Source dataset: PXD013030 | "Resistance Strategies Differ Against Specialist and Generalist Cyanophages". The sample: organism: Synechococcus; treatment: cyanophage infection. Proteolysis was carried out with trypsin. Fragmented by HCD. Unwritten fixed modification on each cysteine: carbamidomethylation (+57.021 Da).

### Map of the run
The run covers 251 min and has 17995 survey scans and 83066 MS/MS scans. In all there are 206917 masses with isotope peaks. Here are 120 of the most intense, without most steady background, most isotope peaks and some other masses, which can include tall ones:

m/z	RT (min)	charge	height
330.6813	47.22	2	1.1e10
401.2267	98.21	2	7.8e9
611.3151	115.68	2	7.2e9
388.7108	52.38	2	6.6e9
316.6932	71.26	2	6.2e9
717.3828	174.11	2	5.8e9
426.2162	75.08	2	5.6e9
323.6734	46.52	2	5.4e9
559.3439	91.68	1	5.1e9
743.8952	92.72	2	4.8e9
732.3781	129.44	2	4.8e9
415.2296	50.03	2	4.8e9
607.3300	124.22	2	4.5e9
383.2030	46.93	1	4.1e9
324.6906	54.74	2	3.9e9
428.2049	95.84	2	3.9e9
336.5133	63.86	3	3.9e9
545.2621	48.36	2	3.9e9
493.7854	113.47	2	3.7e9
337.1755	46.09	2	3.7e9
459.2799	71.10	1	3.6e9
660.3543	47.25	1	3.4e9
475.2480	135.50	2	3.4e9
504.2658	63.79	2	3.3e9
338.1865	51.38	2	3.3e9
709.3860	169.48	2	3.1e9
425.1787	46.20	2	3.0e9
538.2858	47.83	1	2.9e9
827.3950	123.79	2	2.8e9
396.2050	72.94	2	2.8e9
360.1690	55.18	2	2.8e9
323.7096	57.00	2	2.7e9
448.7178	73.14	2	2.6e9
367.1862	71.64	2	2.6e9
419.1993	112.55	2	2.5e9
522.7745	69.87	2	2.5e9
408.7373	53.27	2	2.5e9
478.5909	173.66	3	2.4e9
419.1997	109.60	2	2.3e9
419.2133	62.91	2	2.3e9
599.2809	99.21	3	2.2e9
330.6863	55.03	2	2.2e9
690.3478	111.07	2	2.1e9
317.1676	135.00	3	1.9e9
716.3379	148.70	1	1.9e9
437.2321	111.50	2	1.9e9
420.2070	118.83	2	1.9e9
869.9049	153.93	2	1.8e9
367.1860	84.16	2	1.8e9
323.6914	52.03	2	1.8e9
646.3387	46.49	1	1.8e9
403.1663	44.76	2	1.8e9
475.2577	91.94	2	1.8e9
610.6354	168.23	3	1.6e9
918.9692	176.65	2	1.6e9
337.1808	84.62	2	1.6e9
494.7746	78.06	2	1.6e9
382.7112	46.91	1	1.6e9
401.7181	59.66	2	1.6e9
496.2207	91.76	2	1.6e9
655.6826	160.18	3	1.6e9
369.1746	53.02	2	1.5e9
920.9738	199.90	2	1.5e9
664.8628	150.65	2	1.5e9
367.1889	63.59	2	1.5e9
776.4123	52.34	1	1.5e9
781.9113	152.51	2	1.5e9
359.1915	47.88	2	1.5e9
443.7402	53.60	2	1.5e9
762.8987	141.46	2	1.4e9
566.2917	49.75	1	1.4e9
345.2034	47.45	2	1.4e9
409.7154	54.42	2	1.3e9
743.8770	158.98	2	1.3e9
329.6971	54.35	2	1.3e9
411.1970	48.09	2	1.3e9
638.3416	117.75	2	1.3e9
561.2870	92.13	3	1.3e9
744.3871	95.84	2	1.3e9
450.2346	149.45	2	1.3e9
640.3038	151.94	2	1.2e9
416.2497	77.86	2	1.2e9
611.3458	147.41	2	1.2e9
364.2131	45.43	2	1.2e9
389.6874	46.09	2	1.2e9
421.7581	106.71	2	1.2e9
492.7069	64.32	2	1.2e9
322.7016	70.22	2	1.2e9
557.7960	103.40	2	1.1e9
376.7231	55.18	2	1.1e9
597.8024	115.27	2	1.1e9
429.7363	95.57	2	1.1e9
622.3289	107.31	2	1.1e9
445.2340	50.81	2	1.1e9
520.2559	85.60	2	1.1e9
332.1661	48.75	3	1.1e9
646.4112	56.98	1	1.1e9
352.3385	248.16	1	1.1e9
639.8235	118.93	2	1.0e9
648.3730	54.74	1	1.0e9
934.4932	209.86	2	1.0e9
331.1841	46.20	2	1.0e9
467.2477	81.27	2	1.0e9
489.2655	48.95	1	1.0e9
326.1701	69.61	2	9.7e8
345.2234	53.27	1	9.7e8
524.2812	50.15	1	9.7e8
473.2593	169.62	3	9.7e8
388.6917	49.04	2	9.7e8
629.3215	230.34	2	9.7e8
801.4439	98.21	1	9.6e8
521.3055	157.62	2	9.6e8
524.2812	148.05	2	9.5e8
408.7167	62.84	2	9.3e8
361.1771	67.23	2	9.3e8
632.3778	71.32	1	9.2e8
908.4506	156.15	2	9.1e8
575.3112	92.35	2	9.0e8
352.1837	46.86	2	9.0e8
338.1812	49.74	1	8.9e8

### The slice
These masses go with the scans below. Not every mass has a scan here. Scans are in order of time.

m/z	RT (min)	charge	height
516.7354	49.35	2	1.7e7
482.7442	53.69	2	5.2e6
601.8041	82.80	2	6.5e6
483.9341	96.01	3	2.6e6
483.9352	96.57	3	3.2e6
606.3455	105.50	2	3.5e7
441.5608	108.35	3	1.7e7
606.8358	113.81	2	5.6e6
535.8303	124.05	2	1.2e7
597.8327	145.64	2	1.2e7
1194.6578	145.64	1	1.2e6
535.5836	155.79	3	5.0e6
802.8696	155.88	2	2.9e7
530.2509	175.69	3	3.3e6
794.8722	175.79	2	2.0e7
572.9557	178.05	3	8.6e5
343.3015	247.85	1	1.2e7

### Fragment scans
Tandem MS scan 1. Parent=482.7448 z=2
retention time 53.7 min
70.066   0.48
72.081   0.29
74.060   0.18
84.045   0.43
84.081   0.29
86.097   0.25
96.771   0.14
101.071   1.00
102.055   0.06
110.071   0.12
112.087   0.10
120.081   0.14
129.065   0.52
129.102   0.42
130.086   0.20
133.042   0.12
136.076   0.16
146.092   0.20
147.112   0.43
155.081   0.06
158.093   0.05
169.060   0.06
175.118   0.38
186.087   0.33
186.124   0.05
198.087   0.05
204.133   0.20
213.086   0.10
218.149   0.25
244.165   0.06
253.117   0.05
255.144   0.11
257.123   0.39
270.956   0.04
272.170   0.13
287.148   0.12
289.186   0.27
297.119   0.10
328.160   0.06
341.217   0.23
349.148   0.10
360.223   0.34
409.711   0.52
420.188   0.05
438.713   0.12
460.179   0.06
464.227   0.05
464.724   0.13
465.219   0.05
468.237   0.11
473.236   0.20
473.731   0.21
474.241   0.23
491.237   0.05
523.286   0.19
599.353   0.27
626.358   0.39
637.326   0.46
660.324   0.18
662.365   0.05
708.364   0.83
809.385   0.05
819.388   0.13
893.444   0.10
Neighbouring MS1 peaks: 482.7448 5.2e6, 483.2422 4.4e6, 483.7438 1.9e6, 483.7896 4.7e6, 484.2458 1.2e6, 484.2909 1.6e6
Interpretation: AGQANYAAAK [0.99]
Fragment annotation:
70.066   0.48 <none>
72.081   0.29 <none>
74.060   0.18 <none>
84.045   0.43 <imm. Q-NH3>
84.081   0.29 <imm. K-NH3>
86.097   0.25 <none>
96.771   0.14 <none>
101.071   1.00 <a2>
102.055   0.06 <none>
110.071   0.12 <none>
112.087   0.10 <none>
120.081   0.14 <none>
129.065   0.52 <b2>
129.102   0.42 <y1-H2O>
130.086   0.20 <y1-NH3>
133.042   0.12 <none>
136.076   0.16 <imm. Y>
146.092   0.20 <none>
147.112   0.43 <y1>
155.081   0.06 <none>
158.093   0.05 <int GQ-CO>
169.060   0.06 <none>
175.118   0.38 <none>
186.087   0.33 <int GQ>
186.124   0.05 <none>
198.087   0.05 <none>
204.133   0.20 <none>
213.086   0.10 <none>
218.149   0.25 <y2>
244.165   0.06 <none>
253.117   0.05 <none>
255.144   0.11 <none>
257.123   0.39 <b3>
270.956   0.04 <none>
272.170   0.13 <none>
287.148   0.12 <none>
289.186   0.27 <y3>
297.119   0.10 <none>
328.160   0.06 <b4>
341.217   0.23 <none>
349.148   0.10 <int ANY>
360.223   0.34 <y4>
409.711   0.52 <none>
420.188   0.05 <int ANYA>
438.713   0.12 <y9-NH3^2>
460.179   0.06 <none>
464.227   0.05 <none>
464.724   0.13 <none>
465.219   0.05 <none>
468.237   0.11 <none>
473.236   0.20 <none>
473.731   0.21 <none>
474.241   0.23 <none>
491.237   0.05 <none>
523.286   0.19 <y5>
599.353   0.27 <none>
626.358   0.39 <none>
637.326   0.46 <y6>
660.324   0.18 <none>
662.365   0.05 <none>
708.364   0.83 <y7>
809.385   0.05 <none>
819.388   0.13 <y8-NH3>
893.444   0.10 <y9>

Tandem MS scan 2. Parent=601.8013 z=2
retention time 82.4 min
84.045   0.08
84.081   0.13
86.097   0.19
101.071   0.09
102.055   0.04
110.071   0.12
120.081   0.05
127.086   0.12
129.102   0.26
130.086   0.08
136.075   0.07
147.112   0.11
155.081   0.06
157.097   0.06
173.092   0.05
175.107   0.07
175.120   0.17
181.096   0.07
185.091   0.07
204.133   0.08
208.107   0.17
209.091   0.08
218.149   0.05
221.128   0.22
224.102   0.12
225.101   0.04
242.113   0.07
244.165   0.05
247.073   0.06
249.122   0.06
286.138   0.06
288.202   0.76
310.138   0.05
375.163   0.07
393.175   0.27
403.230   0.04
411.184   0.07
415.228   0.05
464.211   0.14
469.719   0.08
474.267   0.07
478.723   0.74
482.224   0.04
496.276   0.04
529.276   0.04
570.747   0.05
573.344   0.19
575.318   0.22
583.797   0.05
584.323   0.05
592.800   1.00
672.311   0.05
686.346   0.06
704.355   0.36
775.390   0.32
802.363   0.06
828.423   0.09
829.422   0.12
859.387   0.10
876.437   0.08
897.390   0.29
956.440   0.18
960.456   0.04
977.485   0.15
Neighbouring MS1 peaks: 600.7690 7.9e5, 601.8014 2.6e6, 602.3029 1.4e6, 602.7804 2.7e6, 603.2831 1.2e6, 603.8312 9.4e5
Interpretation: QPTTAETADLR [0.99]
Fragment annotation:
84.045   0.08 <imm. E-H2O>
84.081   0.13 <none>
86.097   0.19 <imm. L/I>
101.071   0.09 <a1>
102.055   0.04 <imm. E>
110.071   0.12 <none>
120.081   0.05 <none>
127.086   0.12 <none>
129.102   0.26 <none>
130.086   0.08 <none>
136.075   0.07 <none>
147.112   0.11 <none>
155.081   0.06 <int TA-H2O>
157.097   0.06 <none>
173.092   0.05 <int TA>
175.107   0.07 <none>
175.120   0.17 <y1>
181.096   0.07 <none>
185.091   0.07 <none>
204.133   0.08 <none>
208.107   0.17 <b2-H2O>
209.091   0.08 <b2-NH3>
218.149   0.05 <none>
221.128   0.22 <none>
224.102   0.12 <none>
225.101   0.04 <none>
242.113   0.07 <none>
244.165   0.05 <none>
247.073   0.06 <none>
249.122   0.06 <none>
286.138   0.06 <none>
288.202   0.76 <y2>
310.138   0.05 <b3-NH3>
375.163   0.07 <none>
393.175   0.27 <none>
403.230   0.04 <y3>
411.184   0.07 <b4-NH3>
415.228   0.05 <none>
464.211   0.14 <none>
469.719   0.08 <none>
474.267   0.07 <y4>
478.723   0.74 <none>
482.224   0.04 <b5-NH3>
496.276   0.04 <none>
529.276   0.04 <none>
570.747   0.05 <none>
573.344   0.19 <none>
575.318   0.22 <y5>
583.797   0.05 <none>
584.323   0.05 <none>
592.800   1.00 <prec-H2O^2>
672.311   0.05 <none>
686.346   0.06 <y6-H2O>
704.355   0.36 <y6>
775.390   0.32 <y7>
802.363   0.06 <none>
828.423   0.09 <none>
829.422   0.12 <none>
859.387   0.10 <none>
876.437   0.08 <y8>
897.390   0.29 <b9-H2O>
956.440   0.18 <none>
960.456   0.04 <y9-NH3>
977.485   0.15 <y9>

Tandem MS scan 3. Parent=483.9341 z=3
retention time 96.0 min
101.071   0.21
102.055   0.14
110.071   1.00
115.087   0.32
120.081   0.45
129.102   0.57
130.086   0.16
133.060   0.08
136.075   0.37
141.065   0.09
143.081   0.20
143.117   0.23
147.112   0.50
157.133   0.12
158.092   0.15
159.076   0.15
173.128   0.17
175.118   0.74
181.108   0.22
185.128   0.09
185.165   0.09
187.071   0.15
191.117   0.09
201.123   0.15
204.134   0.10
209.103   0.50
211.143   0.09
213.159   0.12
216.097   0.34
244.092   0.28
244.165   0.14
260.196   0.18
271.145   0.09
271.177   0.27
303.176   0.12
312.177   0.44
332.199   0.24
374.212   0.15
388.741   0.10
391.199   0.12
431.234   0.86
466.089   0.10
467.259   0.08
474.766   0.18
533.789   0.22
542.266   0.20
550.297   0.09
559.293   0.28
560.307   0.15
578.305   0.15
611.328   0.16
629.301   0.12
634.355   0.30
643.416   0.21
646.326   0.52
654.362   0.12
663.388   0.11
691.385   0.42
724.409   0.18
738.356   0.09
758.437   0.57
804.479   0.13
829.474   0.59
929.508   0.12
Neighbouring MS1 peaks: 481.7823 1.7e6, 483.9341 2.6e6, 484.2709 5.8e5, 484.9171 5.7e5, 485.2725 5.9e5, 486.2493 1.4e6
Interpretation: AALQHGLLSQGAQR [0.99]
Fragment annotation:
101.071   0.21 <imm. Q>
102.055   0.14 <none>
110.071   1.00 <imm. H>
115.087   0.32 <a2>
120.081   0.45 <none>
129.102   0.57 <none>
130.086   0.16 <none>
133.060   0.08 <none>
136.075   0.37 <none>
141.065   0.09 <none>
143.081   0.20 <b2>
143.117   0.23 <none>
147.112   0.50 <none>
157.133   0.12 <none>
158.092   0.15 <y1-NH3>
159.076   0.15 <none>
173.128   0.17 <none>
175.118   0.74 <y1>
181.108   0.22 <none>
185.128   0.09 <none>
185.165   0.09 <none>
187.071   0.15 <none>
191.117   0.09 <none>
201.123   0.15 <none>
204.134   0.10 <none>
209.103   0.50 <none>
211.143   0.09 <none>
213.159   0.12 <none>
216.097   0.34 <none>
244.092   0.28 <none>
244.165   0.14 <none>
260.196   0.18 <none>
271.145   0.09 <none>
271.177   0.27 <none>
303.176   0.12 <y2>
312.177   0.44 <none>
332.199   0.24 <none>
374.212   0.15 <y3>
388.741   0.10 <none>
391.199   0.12 <none>
431.234   0.86 <y4>
466.089   0.10 <none>
467.259   0.08 <none>
474.766   0.18 <none>
533.789   0.22 <y10^2>
542.266   0.20 <y5-NH3>
550.297   0.09 <none>
559.293   0.28 <y5>
560.307   0.15 <none>
578.305   0.15 <b6>
611.328   0.16 <none>
629.301   0.12 <y6-NH3>
634.355   0.30 <none>
643.416   0.21 <none>
646.326   0.52 <y6>
654.362   0.12 <y12^2>
663.388   0.11 <a7>
691.385   0.42 <b7>
724.409   0.18 <none>
738.356   0.09 <none>
758.437   0.57 <none>
804.479   0.13 <b8>
829.474   0.59 <none>
929.508   0.12 <y9>

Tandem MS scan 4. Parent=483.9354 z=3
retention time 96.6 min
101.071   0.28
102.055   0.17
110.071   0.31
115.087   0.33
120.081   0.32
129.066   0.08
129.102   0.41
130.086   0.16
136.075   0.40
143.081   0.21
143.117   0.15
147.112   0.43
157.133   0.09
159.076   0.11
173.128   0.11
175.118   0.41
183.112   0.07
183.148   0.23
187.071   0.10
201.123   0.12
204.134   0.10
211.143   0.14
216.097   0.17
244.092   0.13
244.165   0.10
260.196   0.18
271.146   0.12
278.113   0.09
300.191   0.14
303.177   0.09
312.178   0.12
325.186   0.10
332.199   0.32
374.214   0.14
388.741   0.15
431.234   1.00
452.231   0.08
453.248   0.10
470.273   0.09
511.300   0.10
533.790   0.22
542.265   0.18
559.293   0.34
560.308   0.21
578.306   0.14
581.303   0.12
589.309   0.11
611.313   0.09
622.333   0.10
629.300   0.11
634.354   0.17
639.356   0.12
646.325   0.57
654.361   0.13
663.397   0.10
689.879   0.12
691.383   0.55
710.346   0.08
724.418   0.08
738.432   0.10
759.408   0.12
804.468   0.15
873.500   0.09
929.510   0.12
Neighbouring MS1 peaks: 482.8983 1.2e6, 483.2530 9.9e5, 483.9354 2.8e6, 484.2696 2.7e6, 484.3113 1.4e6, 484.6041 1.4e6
Same precursor as scan 3. The peaks in common include scan 3's y2, y3, y4, y5, y6, y9, y10^2 and y12^2.
Interpretation: AALQHGLLSQGAQR [0.99]
Fragment annotation:
101.071   0.28 <imm. Q>
102.055   0.17 <none>
110.071   0.31 <imm. H>
115.087   0.33 <a2>
120.081   0.32 <none>
129.066   0.08 <int GA>
129.102   0.41 <none>
130.086   0.16 <none>
136.075   0.40 <none>
143.081   0.21 <b2>
143.117   0.15 <none>
147.112   0.43 <none>
157.133   0.09 <none>
159.076   0.11 <none>
173.128   0.11 <int LS-CO>
175.118   0.41 <y1>
183.112   0.07 <int LS-H2O>
183.148   0.23 <none>
187.071   0.10 <none>
201.123   0.12 <int LS>
204.134   0.10 <none>
211.143   0.14 <none>
216.097   0.17 <int SQ>
244.092   0.13 <none>
244.165   0.10 <none>
260.196   0.18 <none>
271.146   0.12 <none>
278.113   0.09 <none>
300.191   0.14 <none>
303.177   0.09 <y2>
312.178   0.12 <none>
325.186   0.10 <none>
332.199   0.32 <none>
374.214   0.14 <y3>
388.741   0.15 <none>
431.234   1.00 <y4>
452.231   0.08 <none>
453.248   0.10 <none>
470.273   0.09 <none>
511.300   0.10 <none>
533.790   0.22 <y10^2>
542.265   0.18 <y5-NH3>
559.293   0.34 <y5>
560.308   0.21 <none>
578.306   0.14 <b6>
581.303   0.12 <none>
589.309   0.11 <y11-NH3^2>
611.313   0.09 <none>
622.333   0.10 <none>
629.300   0.11 <y6-NH3>
634.354   0.17 <none>
639.356   0.12 <none>
646.325   0.57 <y6>
654.361   0.13 <y12^2>
663.397   0.10 <none>
689.879   0.12 <y13^2>
691.383   0.55 <b7>
710.346   0.08 <none>
724.418   0.08 <none>
738.432   0.10 <none>
759.408   0.12 <y7>
804.468   0.15 <b8>
873.500   0.09 <none>
929.510   0.12 <y9>

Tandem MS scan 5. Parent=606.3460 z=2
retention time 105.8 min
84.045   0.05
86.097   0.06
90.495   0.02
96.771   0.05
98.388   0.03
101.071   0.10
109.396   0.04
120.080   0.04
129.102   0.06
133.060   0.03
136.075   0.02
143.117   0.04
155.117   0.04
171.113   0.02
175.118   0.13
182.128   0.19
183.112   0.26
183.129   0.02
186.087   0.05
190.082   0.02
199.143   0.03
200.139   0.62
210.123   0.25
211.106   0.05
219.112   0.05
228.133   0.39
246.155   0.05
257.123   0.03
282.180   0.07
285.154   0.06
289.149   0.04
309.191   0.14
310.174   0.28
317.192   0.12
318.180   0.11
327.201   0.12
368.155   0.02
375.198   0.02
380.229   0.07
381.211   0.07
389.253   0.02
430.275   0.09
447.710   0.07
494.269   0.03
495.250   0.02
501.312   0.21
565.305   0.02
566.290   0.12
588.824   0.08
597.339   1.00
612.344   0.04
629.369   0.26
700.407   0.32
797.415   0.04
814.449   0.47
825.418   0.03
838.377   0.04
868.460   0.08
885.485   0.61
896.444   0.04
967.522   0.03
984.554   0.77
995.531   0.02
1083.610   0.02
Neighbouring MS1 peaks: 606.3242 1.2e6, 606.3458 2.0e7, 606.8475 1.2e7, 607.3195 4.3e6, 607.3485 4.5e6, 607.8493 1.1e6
Interpretation: QVVANAQALAAR [0.99]
Fragment annotation:
84.045   0.05 <imm. Q-NH3>
86.097   0.06 <imm. L/I>
90.495   0.02 <none>
96.771   0.05 <none>
98.388   0.03 <none>
101.071   0.10 <a1>
109.396   0.04 <none>
120.080   0.04 <none>
129.102   0.06 <none>
133.060   0.03 <none>
136.075   0.02 <none>
143.117   0.04 <int VA-CO>
155.117   0.04 <none>
171.113   0.02 <int VA>
175.118   0.13 <y1>
182.128   0.19 <none>
183.112   0.26 <none>
183.129   0.02 <none>
186.087   0.05 <int AN>
190.082   0.02 <none>
199.143   0.03 <int VV>
200.139   0.62 <a2>
210.123   0.25 <b2-H2O>
211.106   0.05 <b2-NH3>
219.112   0.05 <none>
228.133   0.39 <b2>
246.155   0.05 <y2>
257.123   0.03 <int ANA>
282.180   0.07 <none>
285.154   0.06 <int VAN>
289.149   0.04 <none>
309.191   0.14 <b3-H2O>
310.174   0.28 <b3-NH3>
317.192   0.12 <y3>
318.180   0.11 <none>
327.201   0.12 <b3>
368.155   0.02 <none>
375.198   0.02 <none>
380.229   0.07 <b4-H2O>
381.211   0.07 <b4-NH3>
389.253   0.02 <none>
430.275   0.09 <y4>
447.710   0.07 <none>
494.269   0.03 <b5-H2O>
495.250   0.02 <b5-NH3>
501.312   0.21 <y5>
565.305   0.02 <b6-H2O>
566.290   0.12 <b6-NH3>
588.824   0.08 <none>
597.339   1.00 <prec-H2O^2>
612.344   0.04 <y6-NH3>
629.369   0.26 <y6>
700.407   0.32 <y7>
797.415   0.04 <y8-NH3>
814.449   0.47 <y8>
825.418   0.03 <none>
838.377   0.04 <none>
868.460   0.08 <y9-NH3>
885.485   0.61 <y9>
896.444   0.04 <none>
967.522   0.03 <y10-NH3>
984.554   0.77 <y10>
995.531   0.02 <none>
1083.610   0.02 <none>

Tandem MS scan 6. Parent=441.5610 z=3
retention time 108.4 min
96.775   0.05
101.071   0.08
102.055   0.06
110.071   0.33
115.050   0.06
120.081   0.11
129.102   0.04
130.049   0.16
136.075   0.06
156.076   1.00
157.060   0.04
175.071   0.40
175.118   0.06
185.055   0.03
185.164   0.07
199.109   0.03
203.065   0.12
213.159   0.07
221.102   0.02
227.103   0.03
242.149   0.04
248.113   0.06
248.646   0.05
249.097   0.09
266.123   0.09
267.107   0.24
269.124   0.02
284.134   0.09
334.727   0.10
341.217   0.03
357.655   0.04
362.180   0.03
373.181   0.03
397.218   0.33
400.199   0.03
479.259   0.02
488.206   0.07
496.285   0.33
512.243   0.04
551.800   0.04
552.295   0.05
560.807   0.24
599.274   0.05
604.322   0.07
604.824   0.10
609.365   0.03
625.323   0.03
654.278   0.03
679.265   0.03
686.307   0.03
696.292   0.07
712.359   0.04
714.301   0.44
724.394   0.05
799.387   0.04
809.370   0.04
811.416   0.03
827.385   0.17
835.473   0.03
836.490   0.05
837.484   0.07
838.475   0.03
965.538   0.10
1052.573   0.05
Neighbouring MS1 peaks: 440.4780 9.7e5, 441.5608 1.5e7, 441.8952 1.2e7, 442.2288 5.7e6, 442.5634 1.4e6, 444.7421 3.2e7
Interpretation: DSERPEIVLQH [0.99]
Fragment annotation:
96.775   0.05 <none>
101.071   0.08 <imm. Q>
102.055   0.06 <imm. E>
110.071   0.33 <imm. H>
115.050   0.06 <none>
120.081   0.11 <none>
129.102   0.04 <none>
130.049   0.16 <none>
136.075   0.06 <none>
156.076   1.00 <y1>
157.060   0.04 <none>
175.071   0.40 <a2>
175.118   0.06 <none>
185.055   0.03 <b2-H2O>
185.164   0.07 <int IV-CO>
199.109   0.03 <none>
203.065   0.12 <b2>
213.159   0.07 <int IV>
221.102   0.02 <none>
227.103   0.03 <int PE>
242.149   0.04 <int LQ>
248.113   0.06 <none>
248.646   0.05 <y4^2>
249.097   0.09 <none>
266.123   0.09 <y2-H2O>
267.107   0.24 <y2-NH3>
269.124   0.02 <none>
284.134   0.09 <y2>
334.727   0.10 <none>
341.217   0.03 <int VLQ>
357.655   0.04 <b6^2>
362.180   0.03 <none>
373.181   0.03 <int SER>
397.218   0.33 <y3>
400.199   0.03 <none>
479.259   0.02 <y4-NH3>
488.206   0.07 <b4>
496.285   0.33 <y4>
512.243   0.04 <int ERPE>
551.800   0.04 <y9-H2O^2>
552.295   0.05 <y9-NH3^2>
560.807   0.24 <y9^2>
599.274   0.05 <none>
604.322   0.07 <y10^2>
604.824   0.10 <y10^2 isotope>
609.365   0.03 <y5>
625.323   0.03 <none>
654.278   0.03 <none>
679.265   0.03 <none>
686.307   0.03 <a6>
696.292   0.07 <b6-H2O>
712.359   0.04 <none>
714.301   0.44 <b6>
724.394   0.05 <none>
799.387   0.04 <a7>
809.370   0.04 <b7-H2O>
811.416   0.03 <none>
827.385   0.17 <b7>
835.473   0.03 <none>
836.490   0.05 <none>
837.484   0.07 <none>
838.475   0.03 <none>
965.538   0.10 <none>
1052.573   0.05 <none>

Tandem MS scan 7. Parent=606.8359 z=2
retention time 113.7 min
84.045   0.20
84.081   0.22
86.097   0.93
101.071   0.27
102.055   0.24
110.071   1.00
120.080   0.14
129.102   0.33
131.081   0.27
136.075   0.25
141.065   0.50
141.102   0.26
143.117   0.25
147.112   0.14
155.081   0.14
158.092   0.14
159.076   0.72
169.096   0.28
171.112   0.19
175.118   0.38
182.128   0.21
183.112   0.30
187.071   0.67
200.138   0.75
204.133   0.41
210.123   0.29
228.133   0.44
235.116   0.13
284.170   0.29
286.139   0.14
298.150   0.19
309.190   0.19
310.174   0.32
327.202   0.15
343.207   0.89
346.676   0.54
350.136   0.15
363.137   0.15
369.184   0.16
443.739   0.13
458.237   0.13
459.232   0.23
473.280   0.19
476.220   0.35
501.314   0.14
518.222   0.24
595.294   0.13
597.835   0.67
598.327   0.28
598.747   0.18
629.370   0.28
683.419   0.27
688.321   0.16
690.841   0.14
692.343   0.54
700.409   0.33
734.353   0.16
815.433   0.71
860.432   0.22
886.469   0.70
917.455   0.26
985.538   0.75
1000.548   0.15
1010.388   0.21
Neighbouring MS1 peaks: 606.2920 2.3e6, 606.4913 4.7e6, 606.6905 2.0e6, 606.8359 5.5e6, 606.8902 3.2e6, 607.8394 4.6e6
Relative to scan 5, the neutral mass is about 0.98 Da heavier. The peaks in common include that scan's b2, b3, y1, y5, y6 and y7. Moved by the same mass: that scan's y8 to 815.433, y9 to 886.469, y10 to 985.538.
Interpretation: QVVAN(+0.98)AQALAAR [0.99]
Fragment annotation:
84.045   0.20 <imm. Q-NH3>
84.081   0.22 <none>
86.097   0.93 <imm. L/I>
101.071   0.27 <a1>
102.055   0.24 <none>
110.071   1.00 <none>
120.080   0.14 <none>
129.102   0.33 <none>
131.081   0.27 <none>
136.075   0.25 <none>
141.065   0.50 <none>
141.102   0.26 <none>
143.117   0.25 <none>
147.112   0.14 <none>
155.081   0.14 <none>
158.092   0.14 <y1-NH3>
159.076   0.72 <none>
169.096   0.28 <none>
171.112   0.19 <none>
175.118   0.38 <y1>
182.128   0.21 <none>
183.112   0.30 <none>
187.071   0.67 <none>
200.138   0.75 <a2>
204.133   0.41 <none>
210.123   0.29 <b2-H2O>
228.133   0.44 <b2>
235.116   0.13 <none>
284.170   0.29 <none>
286.139   0.14 <int VAN(+0.98)>
298.150   0.19 <none>
309.190   0.19 <b3-H2O>
310.174   0.32 <b3-NH3>
327.202   0.15 <b3>
343.207   0.89 <none>
346.676   0.54 <none>
350.136   0.15 <none>
363.137   0.15 <none>
369.184   0.16 <none>
443.739   0.13 <y9^2>
458.237   0.13 <none>
459.232   0.23 <none>
473.280   0.19 <none>
476.220   0.35 <none>
501.314   0.14 <y5>
518.222   0.24 <none>
595.294   0.13 <none>
597.835   0.67 <prec-H2O^2>
598.327   0.28 <prec-NH3^2>
598.747   0.18 <none>
629.370   0.28 <y6>
683.419   0.27 <none>
688.321   0.16 <none>
690.841   0.14 <none>
692.343   0.54 <none>
700.409   0.33 <y7>
734.353   0.16 <none>
815.433   0.71 <y8>
860.432   0.22 <none>
886.469   0.70 <y9>
917.455   0.26 <none>
985.538   0.75 <y10>
1000.548   0.15 <none>
1010.388   0.21 <none>

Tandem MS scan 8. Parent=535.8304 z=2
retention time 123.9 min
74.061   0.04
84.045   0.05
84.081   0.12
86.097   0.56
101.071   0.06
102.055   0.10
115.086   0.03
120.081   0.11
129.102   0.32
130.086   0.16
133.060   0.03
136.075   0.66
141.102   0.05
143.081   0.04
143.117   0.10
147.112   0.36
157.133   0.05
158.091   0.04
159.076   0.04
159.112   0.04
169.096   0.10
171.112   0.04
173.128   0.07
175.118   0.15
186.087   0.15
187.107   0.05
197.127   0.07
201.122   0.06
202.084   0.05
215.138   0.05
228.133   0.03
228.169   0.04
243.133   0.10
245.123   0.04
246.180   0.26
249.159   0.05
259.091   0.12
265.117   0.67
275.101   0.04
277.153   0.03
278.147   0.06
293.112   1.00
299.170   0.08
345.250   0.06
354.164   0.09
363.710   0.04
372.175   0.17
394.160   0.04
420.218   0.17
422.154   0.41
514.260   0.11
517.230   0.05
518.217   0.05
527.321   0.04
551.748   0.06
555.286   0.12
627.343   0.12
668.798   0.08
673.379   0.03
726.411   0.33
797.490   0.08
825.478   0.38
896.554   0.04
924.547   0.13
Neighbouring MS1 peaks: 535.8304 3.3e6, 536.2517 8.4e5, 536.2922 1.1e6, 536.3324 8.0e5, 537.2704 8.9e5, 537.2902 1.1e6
Interpretation: RIEDLVVVK [0.99]
Fragment annotation:
74.061   0.04 <none>
84.045   0.05 <imm. E-H2O>
84.081   0.12 <imm. K-NH3>
86.097   0.56 <imm. L/I>
101.071   0.06 <none>
102.055   0.10 <imm. E>
115.086   0.03 <none>
120.081   0.11 <none>
129.102   0.32 <y1-H2O>
130.086   0.16 <y1-NH3>
133.060   0.03 <none>
136.075   0.66 <none>
141.102   0.05 <none>
143.081   0.04 <none>
143.117   0.10 <none>
147.112   0.36 <y1>
157.133   0.05 <none>
158.091   0.04 <none>
159.076   0.04 <none>
159.112   0.04 <none>
169.096   0.10 <none>
171.112   0.04 <none>
173.128   0.07 <none>
175.118   0.15 <none>
186.087   0.15 <none>
187.107   0.05 <none>
197.127   0.07 <none>
201.122   0.06 <none>
202.084   0.05 <none>
215.138   0.05 <none>
228.133   0.03 <none>
228.169   0.04 <y2-H2O>
243.133   0.10 <none>
245.123   0.04 <none>
246.180   0.26 <y2>
249.159   0.05 <none>
259.091   0.12 <none>
265.117   0.67 <none>
275.101   0.04 <none>
277.153   0.03 <none>
278.147   0.06 <none>
293.112   1.00 <none>
299.170   0.08 <none>
345.250   0.06 <y3>
354.164   0.09 <none>
363.710   0.04 <b6^2>
372.175   0.17 <none>
394.160   0.04 <none>
420.218   0.17 <none>
422.154   0.41 <none>
514.260   0.11 <b4>
517.230   0.05 <none>
518.217   0.05 <none>
527.321   0.04 <prec-NH3^2>
551.748   0.06 <none>
555.286   0.12 <none>
627.343   0.12 <b5>
668.798   0.08 <none>
673.379   0.03 <none>
726.411   0.33 <b6>
797.490   0.08 <a7>
825.478   0.38 <b7>
896.554   0.04 <a8>
924.547   0.13 <b8>

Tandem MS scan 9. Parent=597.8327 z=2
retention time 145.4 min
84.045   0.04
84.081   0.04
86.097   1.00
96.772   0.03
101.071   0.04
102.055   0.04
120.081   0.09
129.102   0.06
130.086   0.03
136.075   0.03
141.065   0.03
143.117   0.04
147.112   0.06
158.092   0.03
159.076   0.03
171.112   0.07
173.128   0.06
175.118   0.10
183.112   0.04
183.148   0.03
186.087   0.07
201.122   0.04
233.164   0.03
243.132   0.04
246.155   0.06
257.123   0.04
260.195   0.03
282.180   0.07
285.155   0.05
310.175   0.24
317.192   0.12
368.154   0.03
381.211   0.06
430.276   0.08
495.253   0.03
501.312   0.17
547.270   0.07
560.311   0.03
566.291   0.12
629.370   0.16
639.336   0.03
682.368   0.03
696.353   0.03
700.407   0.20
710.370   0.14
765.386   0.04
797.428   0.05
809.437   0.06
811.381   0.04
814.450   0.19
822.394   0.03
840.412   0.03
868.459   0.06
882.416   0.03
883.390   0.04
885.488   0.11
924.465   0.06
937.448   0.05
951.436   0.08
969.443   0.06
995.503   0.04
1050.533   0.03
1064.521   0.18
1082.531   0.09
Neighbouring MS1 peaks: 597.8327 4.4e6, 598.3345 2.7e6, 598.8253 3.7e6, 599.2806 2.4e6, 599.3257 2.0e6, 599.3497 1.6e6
Relative to scan 5, this peptide measures about 17.03 Da lighter. The peaks in common include that scan's y2, y3, y4, y5, y6, y7, y8 and y9. Shifted by that mass: scan 5's b3 to 310.175.
Interpretation: (-17.03)-QVVANAQALAAR [0.99]
Fragment annotation:
84.045   0.04 <a1>
84.081   0.04 <none>
86.097   1.00 <imm. L/I>
96.772   0.03 <none>
101.071   0.04 <imm. Q>
102.055   0.04 <none>
120.081   0.09 <none>
129.102   0.06 <none>
130.086   0.03 <none>
136.075   0.03 <none>
141.065   0.03 <none>
143.117   0.04 <int VA-CO>
147.112   0.06 <none>
158.092   0.03 <y1-NH3>
159.076   0.03 <none>
171.112   0.07 <int VA>
173.128   0.06 <none>
175.118   0.10 <y1>
183.112   0.04 <a2>
183.148   0.03 <none>
186.087   0.07 <int AN>
201.122   0.04 <none>
233.164   0.03 <none>
243.132   0.04 <none>
246.155   0.06 <y2>
257.123   0.04 <int ANA>
260.195   0.03 <none>
282.180   0.07 <a3>
285.155   0.05 <int VAN>
310.175   0.24 <b3>
317.192   0.12 <y3>
368.154   0.03 <none>
381.211   0.06 <b4>
430.276   0.08 <y4>
495.253   0.03 <b5>
501.312   0.17 <y5>
547.270   0.07 <none>
560.311   0.03 <none>
566.291   0.12 <b6>
629.370   0.16 <y6>
639.336   0.03 <none>
682.368   0.03 <none>
696.353   0.03 <none>
700.407   0.20 <y7>
710.370   0.14 <none>
765.386   0.04 <b8>
797.428   0.05 <y8-NH3>
809.437   0.06 <none>
811.381   0.04 <none>
814.450   0.19 <y8>
822.394   0.03 <none>
840.412   0.03 <none>
868.459   0.06 <y9-NH3>
882.416   0.03 <none>
883.390   0.04 <none>
885.488   0.11 <y9>
924.465   0.06 <none>
937.448   0.05 <none>
951.436   0.08 <none>
969.443   0.06 <none>
995.503   0.04 <none>
1050.533   0.03 <none>
1064.521   0.18 <none>
1082.531   0.09 <none>

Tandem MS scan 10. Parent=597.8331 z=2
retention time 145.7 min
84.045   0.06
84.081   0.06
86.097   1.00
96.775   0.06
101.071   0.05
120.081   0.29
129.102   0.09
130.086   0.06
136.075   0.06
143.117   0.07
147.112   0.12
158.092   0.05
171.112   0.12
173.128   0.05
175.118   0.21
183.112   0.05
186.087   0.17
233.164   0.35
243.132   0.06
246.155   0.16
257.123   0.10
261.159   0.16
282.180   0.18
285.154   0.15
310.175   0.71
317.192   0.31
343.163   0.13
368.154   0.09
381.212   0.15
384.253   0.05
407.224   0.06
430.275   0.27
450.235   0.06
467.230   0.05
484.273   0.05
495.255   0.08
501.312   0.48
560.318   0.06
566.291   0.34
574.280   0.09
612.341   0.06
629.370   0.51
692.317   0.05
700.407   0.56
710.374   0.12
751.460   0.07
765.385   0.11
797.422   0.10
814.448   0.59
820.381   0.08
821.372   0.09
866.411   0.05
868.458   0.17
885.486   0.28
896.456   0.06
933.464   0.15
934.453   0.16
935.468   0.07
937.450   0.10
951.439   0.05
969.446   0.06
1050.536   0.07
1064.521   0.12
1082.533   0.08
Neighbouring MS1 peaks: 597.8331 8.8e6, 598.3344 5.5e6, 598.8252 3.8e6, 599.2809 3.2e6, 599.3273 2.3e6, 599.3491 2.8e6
The same precursor as scan 9 and at about the same time. Shared peaks include that scan's y2, y3, y4, y5, y6, y7, y8 and y9.
Interpretation: (-17.03)-QVVANAQALAAR [0.99]
Fragment annotation:
84.045   0.06 <a1>
84.081   0.06 <none>
86.097   1.00 <imm. L/I>
96.775   0.06 <none>
101.071   0.05 <imm. Q>
120.081   0.29 <none>
129.102   0.09 <none>
130.086   0.06 <none>
136.075   0.06 <none>
143.117   0.07 <int VA-CO>
147.112   0.12 <none>
158.092   0.05 <y1-NH3>
171.112   0.12 <int VA>
173.128   0.05 <none>
175.118   0.21 <y1>
183.112   0.05 <a2>
186.087   0.17 <int AN>
233.164   0.35 <none>
243.132   0.06 <none>
246.155   0.16 <y2>
257.123   0.10 <int ANA>
261.159   0.16 <none>
282.180   0.18 <a3>
285.154   0.15 <int VAN>
310.175   0.71 <b3>
317.192   0.31 <y3>
343.163   0.13 <none>
368.154   0.09 <none>
381.212   0.15 <b4>
384.253   0.05 <none>
407.224   0.06 <none>
430.275   0.27 <y4>
450.235   0.06 <none>
467.230   0.05 <none>
484.273   0.05 <none>
495.255   0.08 <b5>
501.312   0.48 <y5>
560.318   0.06 <none>
566.291   0.34 <b6>
574.280   0.09 <none>
612.341   0.06 <y6-NH3>
629.370   0.51 <y6>
692.317   0.05 <none>
700.407   0.56 <y7>
710.374   0.12 <none>
751.460   0.07 <none>
765.385   0.11 <b8>
797.422   0.10 <y8-NH3>
814.448   0.59 <y8>
820.381   0.08 <none>
821.372   0.09 <none>
866.411   0.05 <none>
868.458   0.17 <y9-NH3>
885.486   0.28 <y9>
896.456   0.06 <none>
933.464   0.15 <none>
934.453   0.16 <none>
935.468   0.07 <none>
937.450   0.10 <none>
951.439   0.05 <none>
969.446   0.06 <none>
1050.536   0.07 <none>
1064.521   0.12 <none>
1082.533   0.08 <none>

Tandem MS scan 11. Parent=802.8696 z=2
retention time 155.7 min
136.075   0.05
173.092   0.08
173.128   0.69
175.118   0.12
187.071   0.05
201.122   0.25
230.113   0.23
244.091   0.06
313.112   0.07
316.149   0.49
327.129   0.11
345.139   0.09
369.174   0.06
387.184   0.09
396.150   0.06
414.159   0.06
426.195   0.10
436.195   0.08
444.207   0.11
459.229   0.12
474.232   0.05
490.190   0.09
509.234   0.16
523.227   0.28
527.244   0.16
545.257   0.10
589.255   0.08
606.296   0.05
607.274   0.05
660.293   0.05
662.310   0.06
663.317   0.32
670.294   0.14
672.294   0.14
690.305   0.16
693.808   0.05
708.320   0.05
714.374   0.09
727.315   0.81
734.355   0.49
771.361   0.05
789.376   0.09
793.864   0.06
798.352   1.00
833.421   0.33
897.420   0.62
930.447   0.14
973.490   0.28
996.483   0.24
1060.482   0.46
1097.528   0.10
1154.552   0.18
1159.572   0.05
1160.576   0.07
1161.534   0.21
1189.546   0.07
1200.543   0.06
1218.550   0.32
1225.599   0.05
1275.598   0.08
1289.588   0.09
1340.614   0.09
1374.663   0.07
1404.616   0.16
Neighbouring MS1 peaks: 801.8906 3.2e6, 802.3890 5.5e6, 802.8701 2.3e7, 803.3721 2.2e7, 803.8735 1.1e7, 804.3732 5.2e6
Interpretation: SIDAGTYVAGFSNM(+15.99)R [0.99]
Fragment annotation:
136.075   0.05 <imm. Y>
173.092   0.08 <none>
173.128   0.69 <a2>
175.118   0.12 <y1>
187.071   0.05 <int DA>
201.122   0.25 <b2>
230.113   0.23 <int AGT>
244.091   0.06 <int DAG>
313.112   0.07 <none>
316.149   0.49 <b3>
327.129   0.11 <none>
345.139   0.09 <int DAGT>
369.174   0.06 <b4-H2O>
387.184   0.09 <b4>
396.150   0.06 <none>
414.159   0.06 <none>
426.195   0.10 <b5-H2O>
436.195   0.08 <y3>
444.207   0.11 <b5>
459.229   0.12 <y4-CH4SO>
474.232   0.05 <none>
490.190   0.09 <none>
509.234   0.16 <none>
523.227   0.28 <y4>
527.244   0.16 <b6-H2O>
545.257   0.10 <b6>
589.255   0.08 <none>
606.296   0.05 <y5-CH4SO>
607.274   0.05 <none>
660.293   0.05 <none>
662.310   0.06 <none>
663.317   0.32 <y6-CH4SO>
670.294   0.14 <y5>
672.294   0.14 <none>
690.305   0.16 <b7-H2O>
693.808   0.05 <y13-H2O^2>
708.320   0.05 <b7>
714.374   0.09 <none>
727.315   0.81 <y6>
734.355   0.49 <y7-CH4SO>
771.361   0.05 <none>
789.376   0.09 <b8-H2O>
793.864   0.06 <prec-H2O^2>
798.352   1.00 <y7>
833.421   0.33 <y8-CH4SO>
897.420   0.62 <y8>
930.447   0.14 <none>
973.490   0.28 <none>
996.483   0.24 <y9-CH4SO>
1060.482   0.46 <y9>
1097.528   0.10 <y10-CH4SO>
1154.552   0.18 <y11-CH4SO>
1159.572   0.05 <none>
1160.576   0.07 <none>
1161.534   0.21 <y10>
1189.546   0.07 <none>
1200.543   0.06 <y11-H2O>
1218.550   0.32 <y11>
1225.599   0.05 <none>
1275.598   0.08 <none>
1289.588   0.09 <y12>
1340.614   0.09 <y13-CH4SO>
1374.663   0.07 <none>
1404.616   0.16 <y13>

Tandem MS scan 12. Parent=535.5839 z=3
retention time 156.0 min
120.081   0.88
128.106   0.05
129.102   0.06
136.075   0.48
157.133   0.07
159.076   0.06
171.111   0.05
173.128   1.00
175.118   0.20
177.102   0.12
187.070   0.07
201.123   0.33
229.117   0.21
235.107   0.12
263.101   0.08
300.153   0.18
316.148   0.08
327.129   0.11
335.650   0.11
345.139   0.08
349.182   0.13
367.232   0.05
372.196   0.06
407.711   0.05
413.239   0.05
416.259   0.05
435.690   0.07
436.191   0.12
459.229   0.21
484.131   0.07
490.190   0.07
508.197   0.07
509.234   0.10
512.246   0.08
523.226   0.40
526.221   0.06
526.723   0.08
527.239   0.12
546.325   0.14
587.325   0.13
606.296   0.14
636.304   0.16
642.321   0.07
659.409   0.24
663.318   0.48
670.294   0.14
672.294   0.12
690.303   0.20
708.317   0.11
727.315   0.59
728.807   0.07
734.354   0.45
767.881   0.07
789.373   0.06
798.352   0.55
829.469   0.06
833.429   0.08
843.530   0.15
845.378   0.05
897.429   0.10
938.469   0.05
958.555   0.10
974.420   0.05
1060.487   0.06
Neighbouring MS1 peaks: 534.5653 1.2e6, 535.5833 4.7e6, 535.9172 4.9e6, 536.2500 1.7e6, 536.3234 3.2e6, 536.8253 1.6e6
The same neutral mass as scan 11, at another charge and at about the same time. Recurring here: scan 11's y1, y3, y4, y5, y6, y7, y8 and y9.
Interpretation: SIDAGTYVAGFSNM(+15.99)R [0.99]
Fragment annotation:
120.081   0.88 <imm. F>
128.106   0.05 <none>
129.102   0.06 <none>
136.075   0.48 <imm. Y>
157.133   0.07 <none>
159.076   0.06 <int GT>
171.111   0.05 <int VA>
173.128   1.00 <a2>
175.118   0.20 <y1>
177.102   0.12 <none>
187.070   0.07 <int DA>
201.123   0.33 <b2>
229.117   0.21 <int ID>
235.107   0.12 <int FS>
263.101   0.08 <none>
300.153   0.18 <int IDA>
316.148   0.08 <b3>
327.129   0.11 <none>
335.650   0.11 <y5^2>
345.139   0.08 <int DAGT>
349.182   0.13 <none>
367.232   0.05 <none>
372.196   0.06 <y3-CH4SO>
407.711   0.05 <none>
413.239   0.05 <none>
416.259   0.05 <none>
435.690   0.07 <none>
436.191   0.12 <y3>
459.229   0.21 <y4-CH4SO>
484.131   0.07 <none>
490.190   0.07 <none>
508.197   0.07 <none>
509.234   0.10 <none>
512.246   0.08 <none>
523.226   0.40 <y4>
526.221   0.06 <none>
526.723   0.08 <none>
527.239   0.12 <b6-H2O>
546.325   0.14 <none>
587.325   0.13 <none>
606.296   0.14 <y5-CH4SO>
636.304   0.16 <none>
642.321   0.07 <none>
659.409   0.24 <none>
663.318   0.48 <y6-CH4SO>
670.294   0.14 <y5>
672.294   0.12 <none>
690.303   0.20 <b7-H2O>
708.317   0.11 <b7>
727.315   0.59 <y6>
728.807   0.07 <none>
734.354   0.45 <y7-CH4SO>
767.881   0.07 <none>
789.373   0.06 <b8-H2O>
798.352   0.55 <y7>
829.469   0.06 <none>
833.429   0.08 <none>
843.530   0.15 <none>
845.378   0.05 <none>
897.429   0.10 <y8>
938.469   0.05 <none>
958.555   0.10 <none>
974.420   0.05 <none>
1060.487   0.06 <y9>

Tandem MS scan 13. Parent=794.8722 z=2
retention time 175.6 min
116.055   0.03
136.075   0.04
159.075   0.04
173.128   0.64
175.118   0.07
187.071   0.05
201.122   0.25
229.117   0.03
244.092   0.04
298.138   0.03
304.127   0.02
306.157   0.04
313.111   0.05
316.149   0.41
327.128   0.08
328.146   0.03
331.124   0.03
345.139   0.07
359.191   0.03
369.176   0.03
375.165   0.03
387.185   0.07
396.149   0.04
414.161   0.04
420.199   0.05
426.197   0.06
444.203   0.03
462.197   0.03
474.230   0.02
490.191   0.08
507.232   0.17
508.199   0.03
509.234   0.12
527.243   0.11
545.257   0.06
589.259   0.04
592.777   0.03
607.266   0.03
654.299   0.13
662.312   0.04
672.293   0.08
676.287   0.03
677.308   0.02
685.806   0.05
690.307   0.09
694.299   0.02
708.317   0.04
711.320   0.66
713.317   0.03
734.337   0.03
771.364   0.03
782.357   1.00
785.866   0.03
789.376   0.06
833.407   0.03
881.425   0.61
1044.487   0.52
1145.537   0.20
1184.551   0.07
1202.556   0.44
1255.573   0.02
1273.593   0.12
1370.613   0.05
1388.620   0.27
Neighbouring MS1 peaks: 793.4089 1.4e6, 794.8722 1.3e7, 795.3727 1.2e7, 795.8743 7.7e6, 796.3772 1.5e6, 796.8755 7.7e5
Against scan 11, the neutral mass is about 15.99 Da lighter. Recurring here: that scan's b2, b3, b4, b5, b6, b7 and y1. Moved by the same mass: that scan's y3 to 420.199, y4 to 507.232, y5 to 654.299, y6 to 711.320, y7 to 782.357.
Interpretation: SIDAGTYVAGFSNMR [0.99]
Fragment annotation:
116.055   0.03 <none>
136.075   0.04 <imm. Y>
159.075   0.04 <int GT>
173.128   0.64 <a2>
175.118   0.07 <y1>
187.071   0.05 <int DA>
201.122   0.25 <b2>
229.117   0.03 <int ID>
244.092   0.04 <int DAG>
298.138   0.03 <b3-H2O>
304.127   0.02 <none>
306.157   0.04 <y2>
313.111   0.05 <none>
316.149   0.41 <b3>
327.128   0.08 <none>
328.146   0.03 <none>
331.124   0.03 <none>
345.139   0.07 <int DAGT>
359.191   0.03 <a4>
369.176   0.03 <b4-H2O>
375.165   0.03 <none>
387.185   0.07 <b4>
396.149   0.04 <none>
414.161   0.04 <none>
420.199   0.05 <y3>
426.197   0.06 <b5-H2O>
444.203   0.03 <b5>
462.197   0.03 <none>
474.230   0.02 <none>
490.191   0.08 <none>
507.232   0.17 <y4>
508.199   0.03 <none>
509.234   0.12 <none>
527.243   0.11 <b6-H2O>
545.257   0.06 <b6>
589.259   0.04 <none>
592.777   0.03 <y11-H2O^2>
607.266   0.03 <none>
654.299   0.13 <y5>
662.312   0.04 <none>
672.293   0.08 <none>
676.287   0.03 <none>
677.308   0.02 <none>
685.806   0.05 <y13-H2O^2>
690.307   0.09 <b7-H2O>
694.299   0.02 <y6-NH3>
708.317   0.04 <b7>
711.320   0.66 <y6>
713.317   0.03 <none>
734.337   0.03 <none>
771.364   0.03 <none>
782.357   1.00 <y7>
785.866   0.03 <prec-H2O^2>
789.376   0.06 <b8-H2O>
833.407   0.03 <none>
881.425   0.61 <y8>
1044.487   0.52 <y9>
1145.537   0.20 <y10>
1184.551   0.07 <y11-H2O>
1202.556   0.44 <y11>
1255.573   0.02 <y12-H2O>
1273.593   0.12 <y12>
1370.613   0.05 <y13-H2O>
1388.620   0.27 <y13>

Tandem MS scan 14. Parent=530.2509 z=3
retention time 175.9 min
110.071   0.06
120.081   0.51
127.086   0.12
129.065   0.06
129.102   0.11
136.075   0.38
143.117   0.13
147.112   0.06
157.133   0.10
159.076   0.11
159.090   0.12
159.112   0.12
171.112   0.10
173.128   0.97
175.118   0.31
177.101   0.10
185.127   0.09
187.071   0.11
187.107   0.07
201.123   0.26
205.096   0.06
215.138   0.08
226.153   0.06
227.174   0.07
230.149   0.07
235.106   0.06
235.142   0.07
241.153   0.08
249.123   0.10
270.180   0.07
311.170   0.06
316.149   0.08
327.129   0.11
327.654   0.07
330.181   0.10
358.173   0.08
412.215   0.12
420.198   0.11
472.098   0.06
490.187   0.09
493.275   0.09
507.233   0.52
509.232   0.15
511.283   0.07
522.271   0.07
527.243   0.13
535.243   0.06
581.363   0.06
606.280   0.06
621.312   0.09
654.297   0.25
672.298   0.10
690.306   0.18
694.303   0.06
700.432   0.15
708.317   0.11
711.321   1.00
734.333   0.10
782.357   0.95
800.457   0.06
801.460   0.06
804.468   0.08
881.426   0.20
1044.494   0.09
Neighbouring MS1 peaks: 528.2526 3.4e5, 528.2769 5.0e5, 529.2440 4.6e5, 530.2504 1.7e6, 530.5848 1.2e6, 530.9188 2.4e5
The same neutral mass as scan 13, in a different charge state and at about the same time. The peaks in common include that scan's y1, y3, y4, y5, y6, y7, y8 and y9.
Interpretation: SIDAGTYVAGFSNMR [0.99]
Fragment annotation:
110.071   0.06 <none>
120.081   0.51 <imm. F>
127.086   0.12 <none>
129.065   0.06 <int AG>
129.102   0.11 <none>
136.075   0.38 <imm. Y>
143.117   0.13 <int VA-CO>
147.112   0.06 <none>
157.133   0.10 <none>
159.076   0.11 <int GT>
159.090   0.12 <none>
159.112   0.12 <none>
171.112   0.10 <int VA>
173.128   0.97 <a2>
175.118   0.31 <y1>
177.101   0.10 <int GF-CO>
185.127   0.09 <none>
187.071   0.11 <int DA>
187.107   0.07 <none>
201.123   0.26 <b2>
205.096   0.06 <int GF>
215.138   0.08 <none>
226.153   0.06 <none>
227.174   0.07 <none>
230.149   0.07 <none>
235.106   0.06 <int FS>
235.142   0.07 <none>
241.153   0.08 <none>
249.123   0.10 <none>
270.180   0.07 <none>
311.170   0.06 <none>
316.149   0.08 <b3>
327.129   0.11 <none>
327.654   0.07 <y5^2>
330.181   0.10 <none>
358.173   0.08 <none>
412.215   0.12 <none>
420.198   0.11 <y3>
472.098   0.06 <none>
490.187   0.09 <none>
493.275   0.09 <none>
507.233   0.52 <y4>
509.232   0.15 <none>
511.283   0.07 <none>
522.271   0.07 <none>
527.243   0.13 <b6-H2O>
535.243   0.06 <none>
581.363   0.06 <none>
606.280   0.06 <none>
621.312   0.09 <none>
654.297   0.25 <y5>
672.298   0.10 <none>
690.306   0.18 <b7-H2O>
694.303   0.06 <none>
700.432   0.15 <none>
708.317   0.11 <b7>
711.321   1.00 <y6>
734.333   0.10 <none>
782.357   0.95 <y7>
800.457   0.06 <none>
801.460   0.06 <none>
804.468   0.08 <none>
881.426   0.20 <y8>
1044.494   0.09 <y9>

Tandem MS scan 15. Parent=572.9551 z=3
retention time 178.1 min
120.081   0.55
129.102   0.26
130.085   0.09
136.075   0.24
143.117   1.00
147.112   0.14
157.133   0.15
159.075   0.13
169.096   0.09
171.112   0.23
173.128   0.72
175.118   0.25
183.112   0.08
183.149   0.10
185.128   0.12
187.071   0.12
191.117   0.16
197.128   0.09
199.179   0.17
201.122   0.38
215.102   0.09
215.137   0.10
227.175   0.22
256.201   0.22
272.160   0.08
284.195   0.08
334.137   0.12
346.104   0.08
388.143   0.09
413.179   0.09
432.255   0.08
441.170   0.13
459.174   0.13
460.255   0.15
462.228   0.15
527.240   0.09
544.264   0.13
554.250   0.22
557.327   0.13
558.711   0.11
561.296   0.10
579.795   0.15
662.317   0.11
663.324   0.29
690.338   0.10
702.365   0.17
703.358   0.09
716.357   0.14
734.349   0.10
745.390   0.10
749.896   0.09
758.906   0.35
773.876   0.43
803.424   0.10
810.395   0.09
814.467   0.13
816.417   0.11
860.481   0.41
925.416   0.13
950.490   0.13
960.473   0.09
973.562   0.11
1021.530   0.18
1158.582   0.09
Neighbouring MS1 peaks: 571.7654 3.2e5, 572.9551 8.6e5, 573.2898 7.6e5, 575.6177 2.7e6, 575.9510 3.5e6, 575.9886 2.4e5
Interpretation: AVDSSVHAFLEVTADR [0.99]
Fragment annotation:
120.081   0.55 <imm. F>
129.102   0.26 <none>
130.085   0.09 <none>
136.075   0.24 <none>
143.117   1.00 <a2>
147.112   0.14 <none>
157.133   0.15 <none>
159.075   0.13 <none>
169.096   0.09 <none>
171.112   0.23 <b2>
173.128   0.72 <none>
175.118   0.25 <y1>
183.112   0.08 <none>
183.149   0.10 <none>
185.128   0.12 <none>
187.071   0.12 <none>
191.117   0.16 <none>
197.128   0.09 <none>
199.179   0.17 <none>
201.122   0.38 <none>
215.102   0.09 <none>
215.137   0.10 <none>
227.175   0.22 <none>
256.201   0.22 <none>
272.160   0.08 <int VTA>
284.195   0.08 <none>
334.137   0.12 <none>
346.104   0.08 <none>
388.143   0.09 <none>
413.179   0.09 <none>
432.255   0.08 <none>
441.170   0.13 <none>
459.174   0.13 <none>
460.255   0.15 <none>
462.228   0.15 <y4>
527.240   0.09 <none>
544.264   0.13 <y5-NH3>
554.250   0.22 <none>
557.327   0.13 <none>
558.711   0.11 <none>
561.296   0.10 <y5>
579.795   0.15 <y10^2>
662.317   0.11 <none>
663.324   0.29 <none>
690.338   0.10 <y6>
702.365   0.17 <none>
703.358   0.09 <none>
716.357   0.14 <y13^2>
734.349   0.10 <none>
745.390   0.10 <none>
749.896   0.09 <none>
758.906   0.35 <none>
773.876   0.43 <y14^2>
803.424   0.10 <y7>
810.395   0.09 <none>
814.467   0.13 <none>
816.417   0.11 <none>
860.481   0.41 <none>
925.416   0.13 <none>
950.490   0.13 <y8>
960.473   0.09 <none>
973.562   0.11 <none>
1021.530   0.18 <y9>
1158.582   0.09 <y10>

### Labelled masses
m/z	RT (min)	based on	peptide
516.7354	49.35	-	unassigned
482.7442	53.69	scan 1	AGQANYAAAK
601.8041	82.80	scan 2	QPTTAETADLR
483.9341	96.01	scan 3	AALQHGLLSQGAQR
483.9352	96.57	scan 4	AALQHGLLSQGAQR
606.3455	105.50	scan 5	QVVANAQALAAR
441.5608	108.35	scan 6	DSERPEIVLQH
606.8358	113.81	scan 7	QVVAN(+0.98)AQALAAR
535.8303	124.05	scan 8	RIEDLVVVK
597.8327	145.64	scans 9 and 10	(-17.03)-QVVANAQALAAR
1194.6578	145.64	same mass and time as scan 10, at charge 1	(-17.03)-QVVANAQALAAR
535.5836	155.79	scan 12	SIDAGTYVAGFSNM(+15.99)R
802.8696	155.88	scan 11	SIDAGTYVAGFSNM(+15.99)R
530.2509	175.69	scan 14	SIDAGTYVAGFSNMR
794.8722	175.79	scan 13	SIDAGTYVAGFSNMR
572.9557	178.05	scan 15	AVDSSVHAFLEVTADR
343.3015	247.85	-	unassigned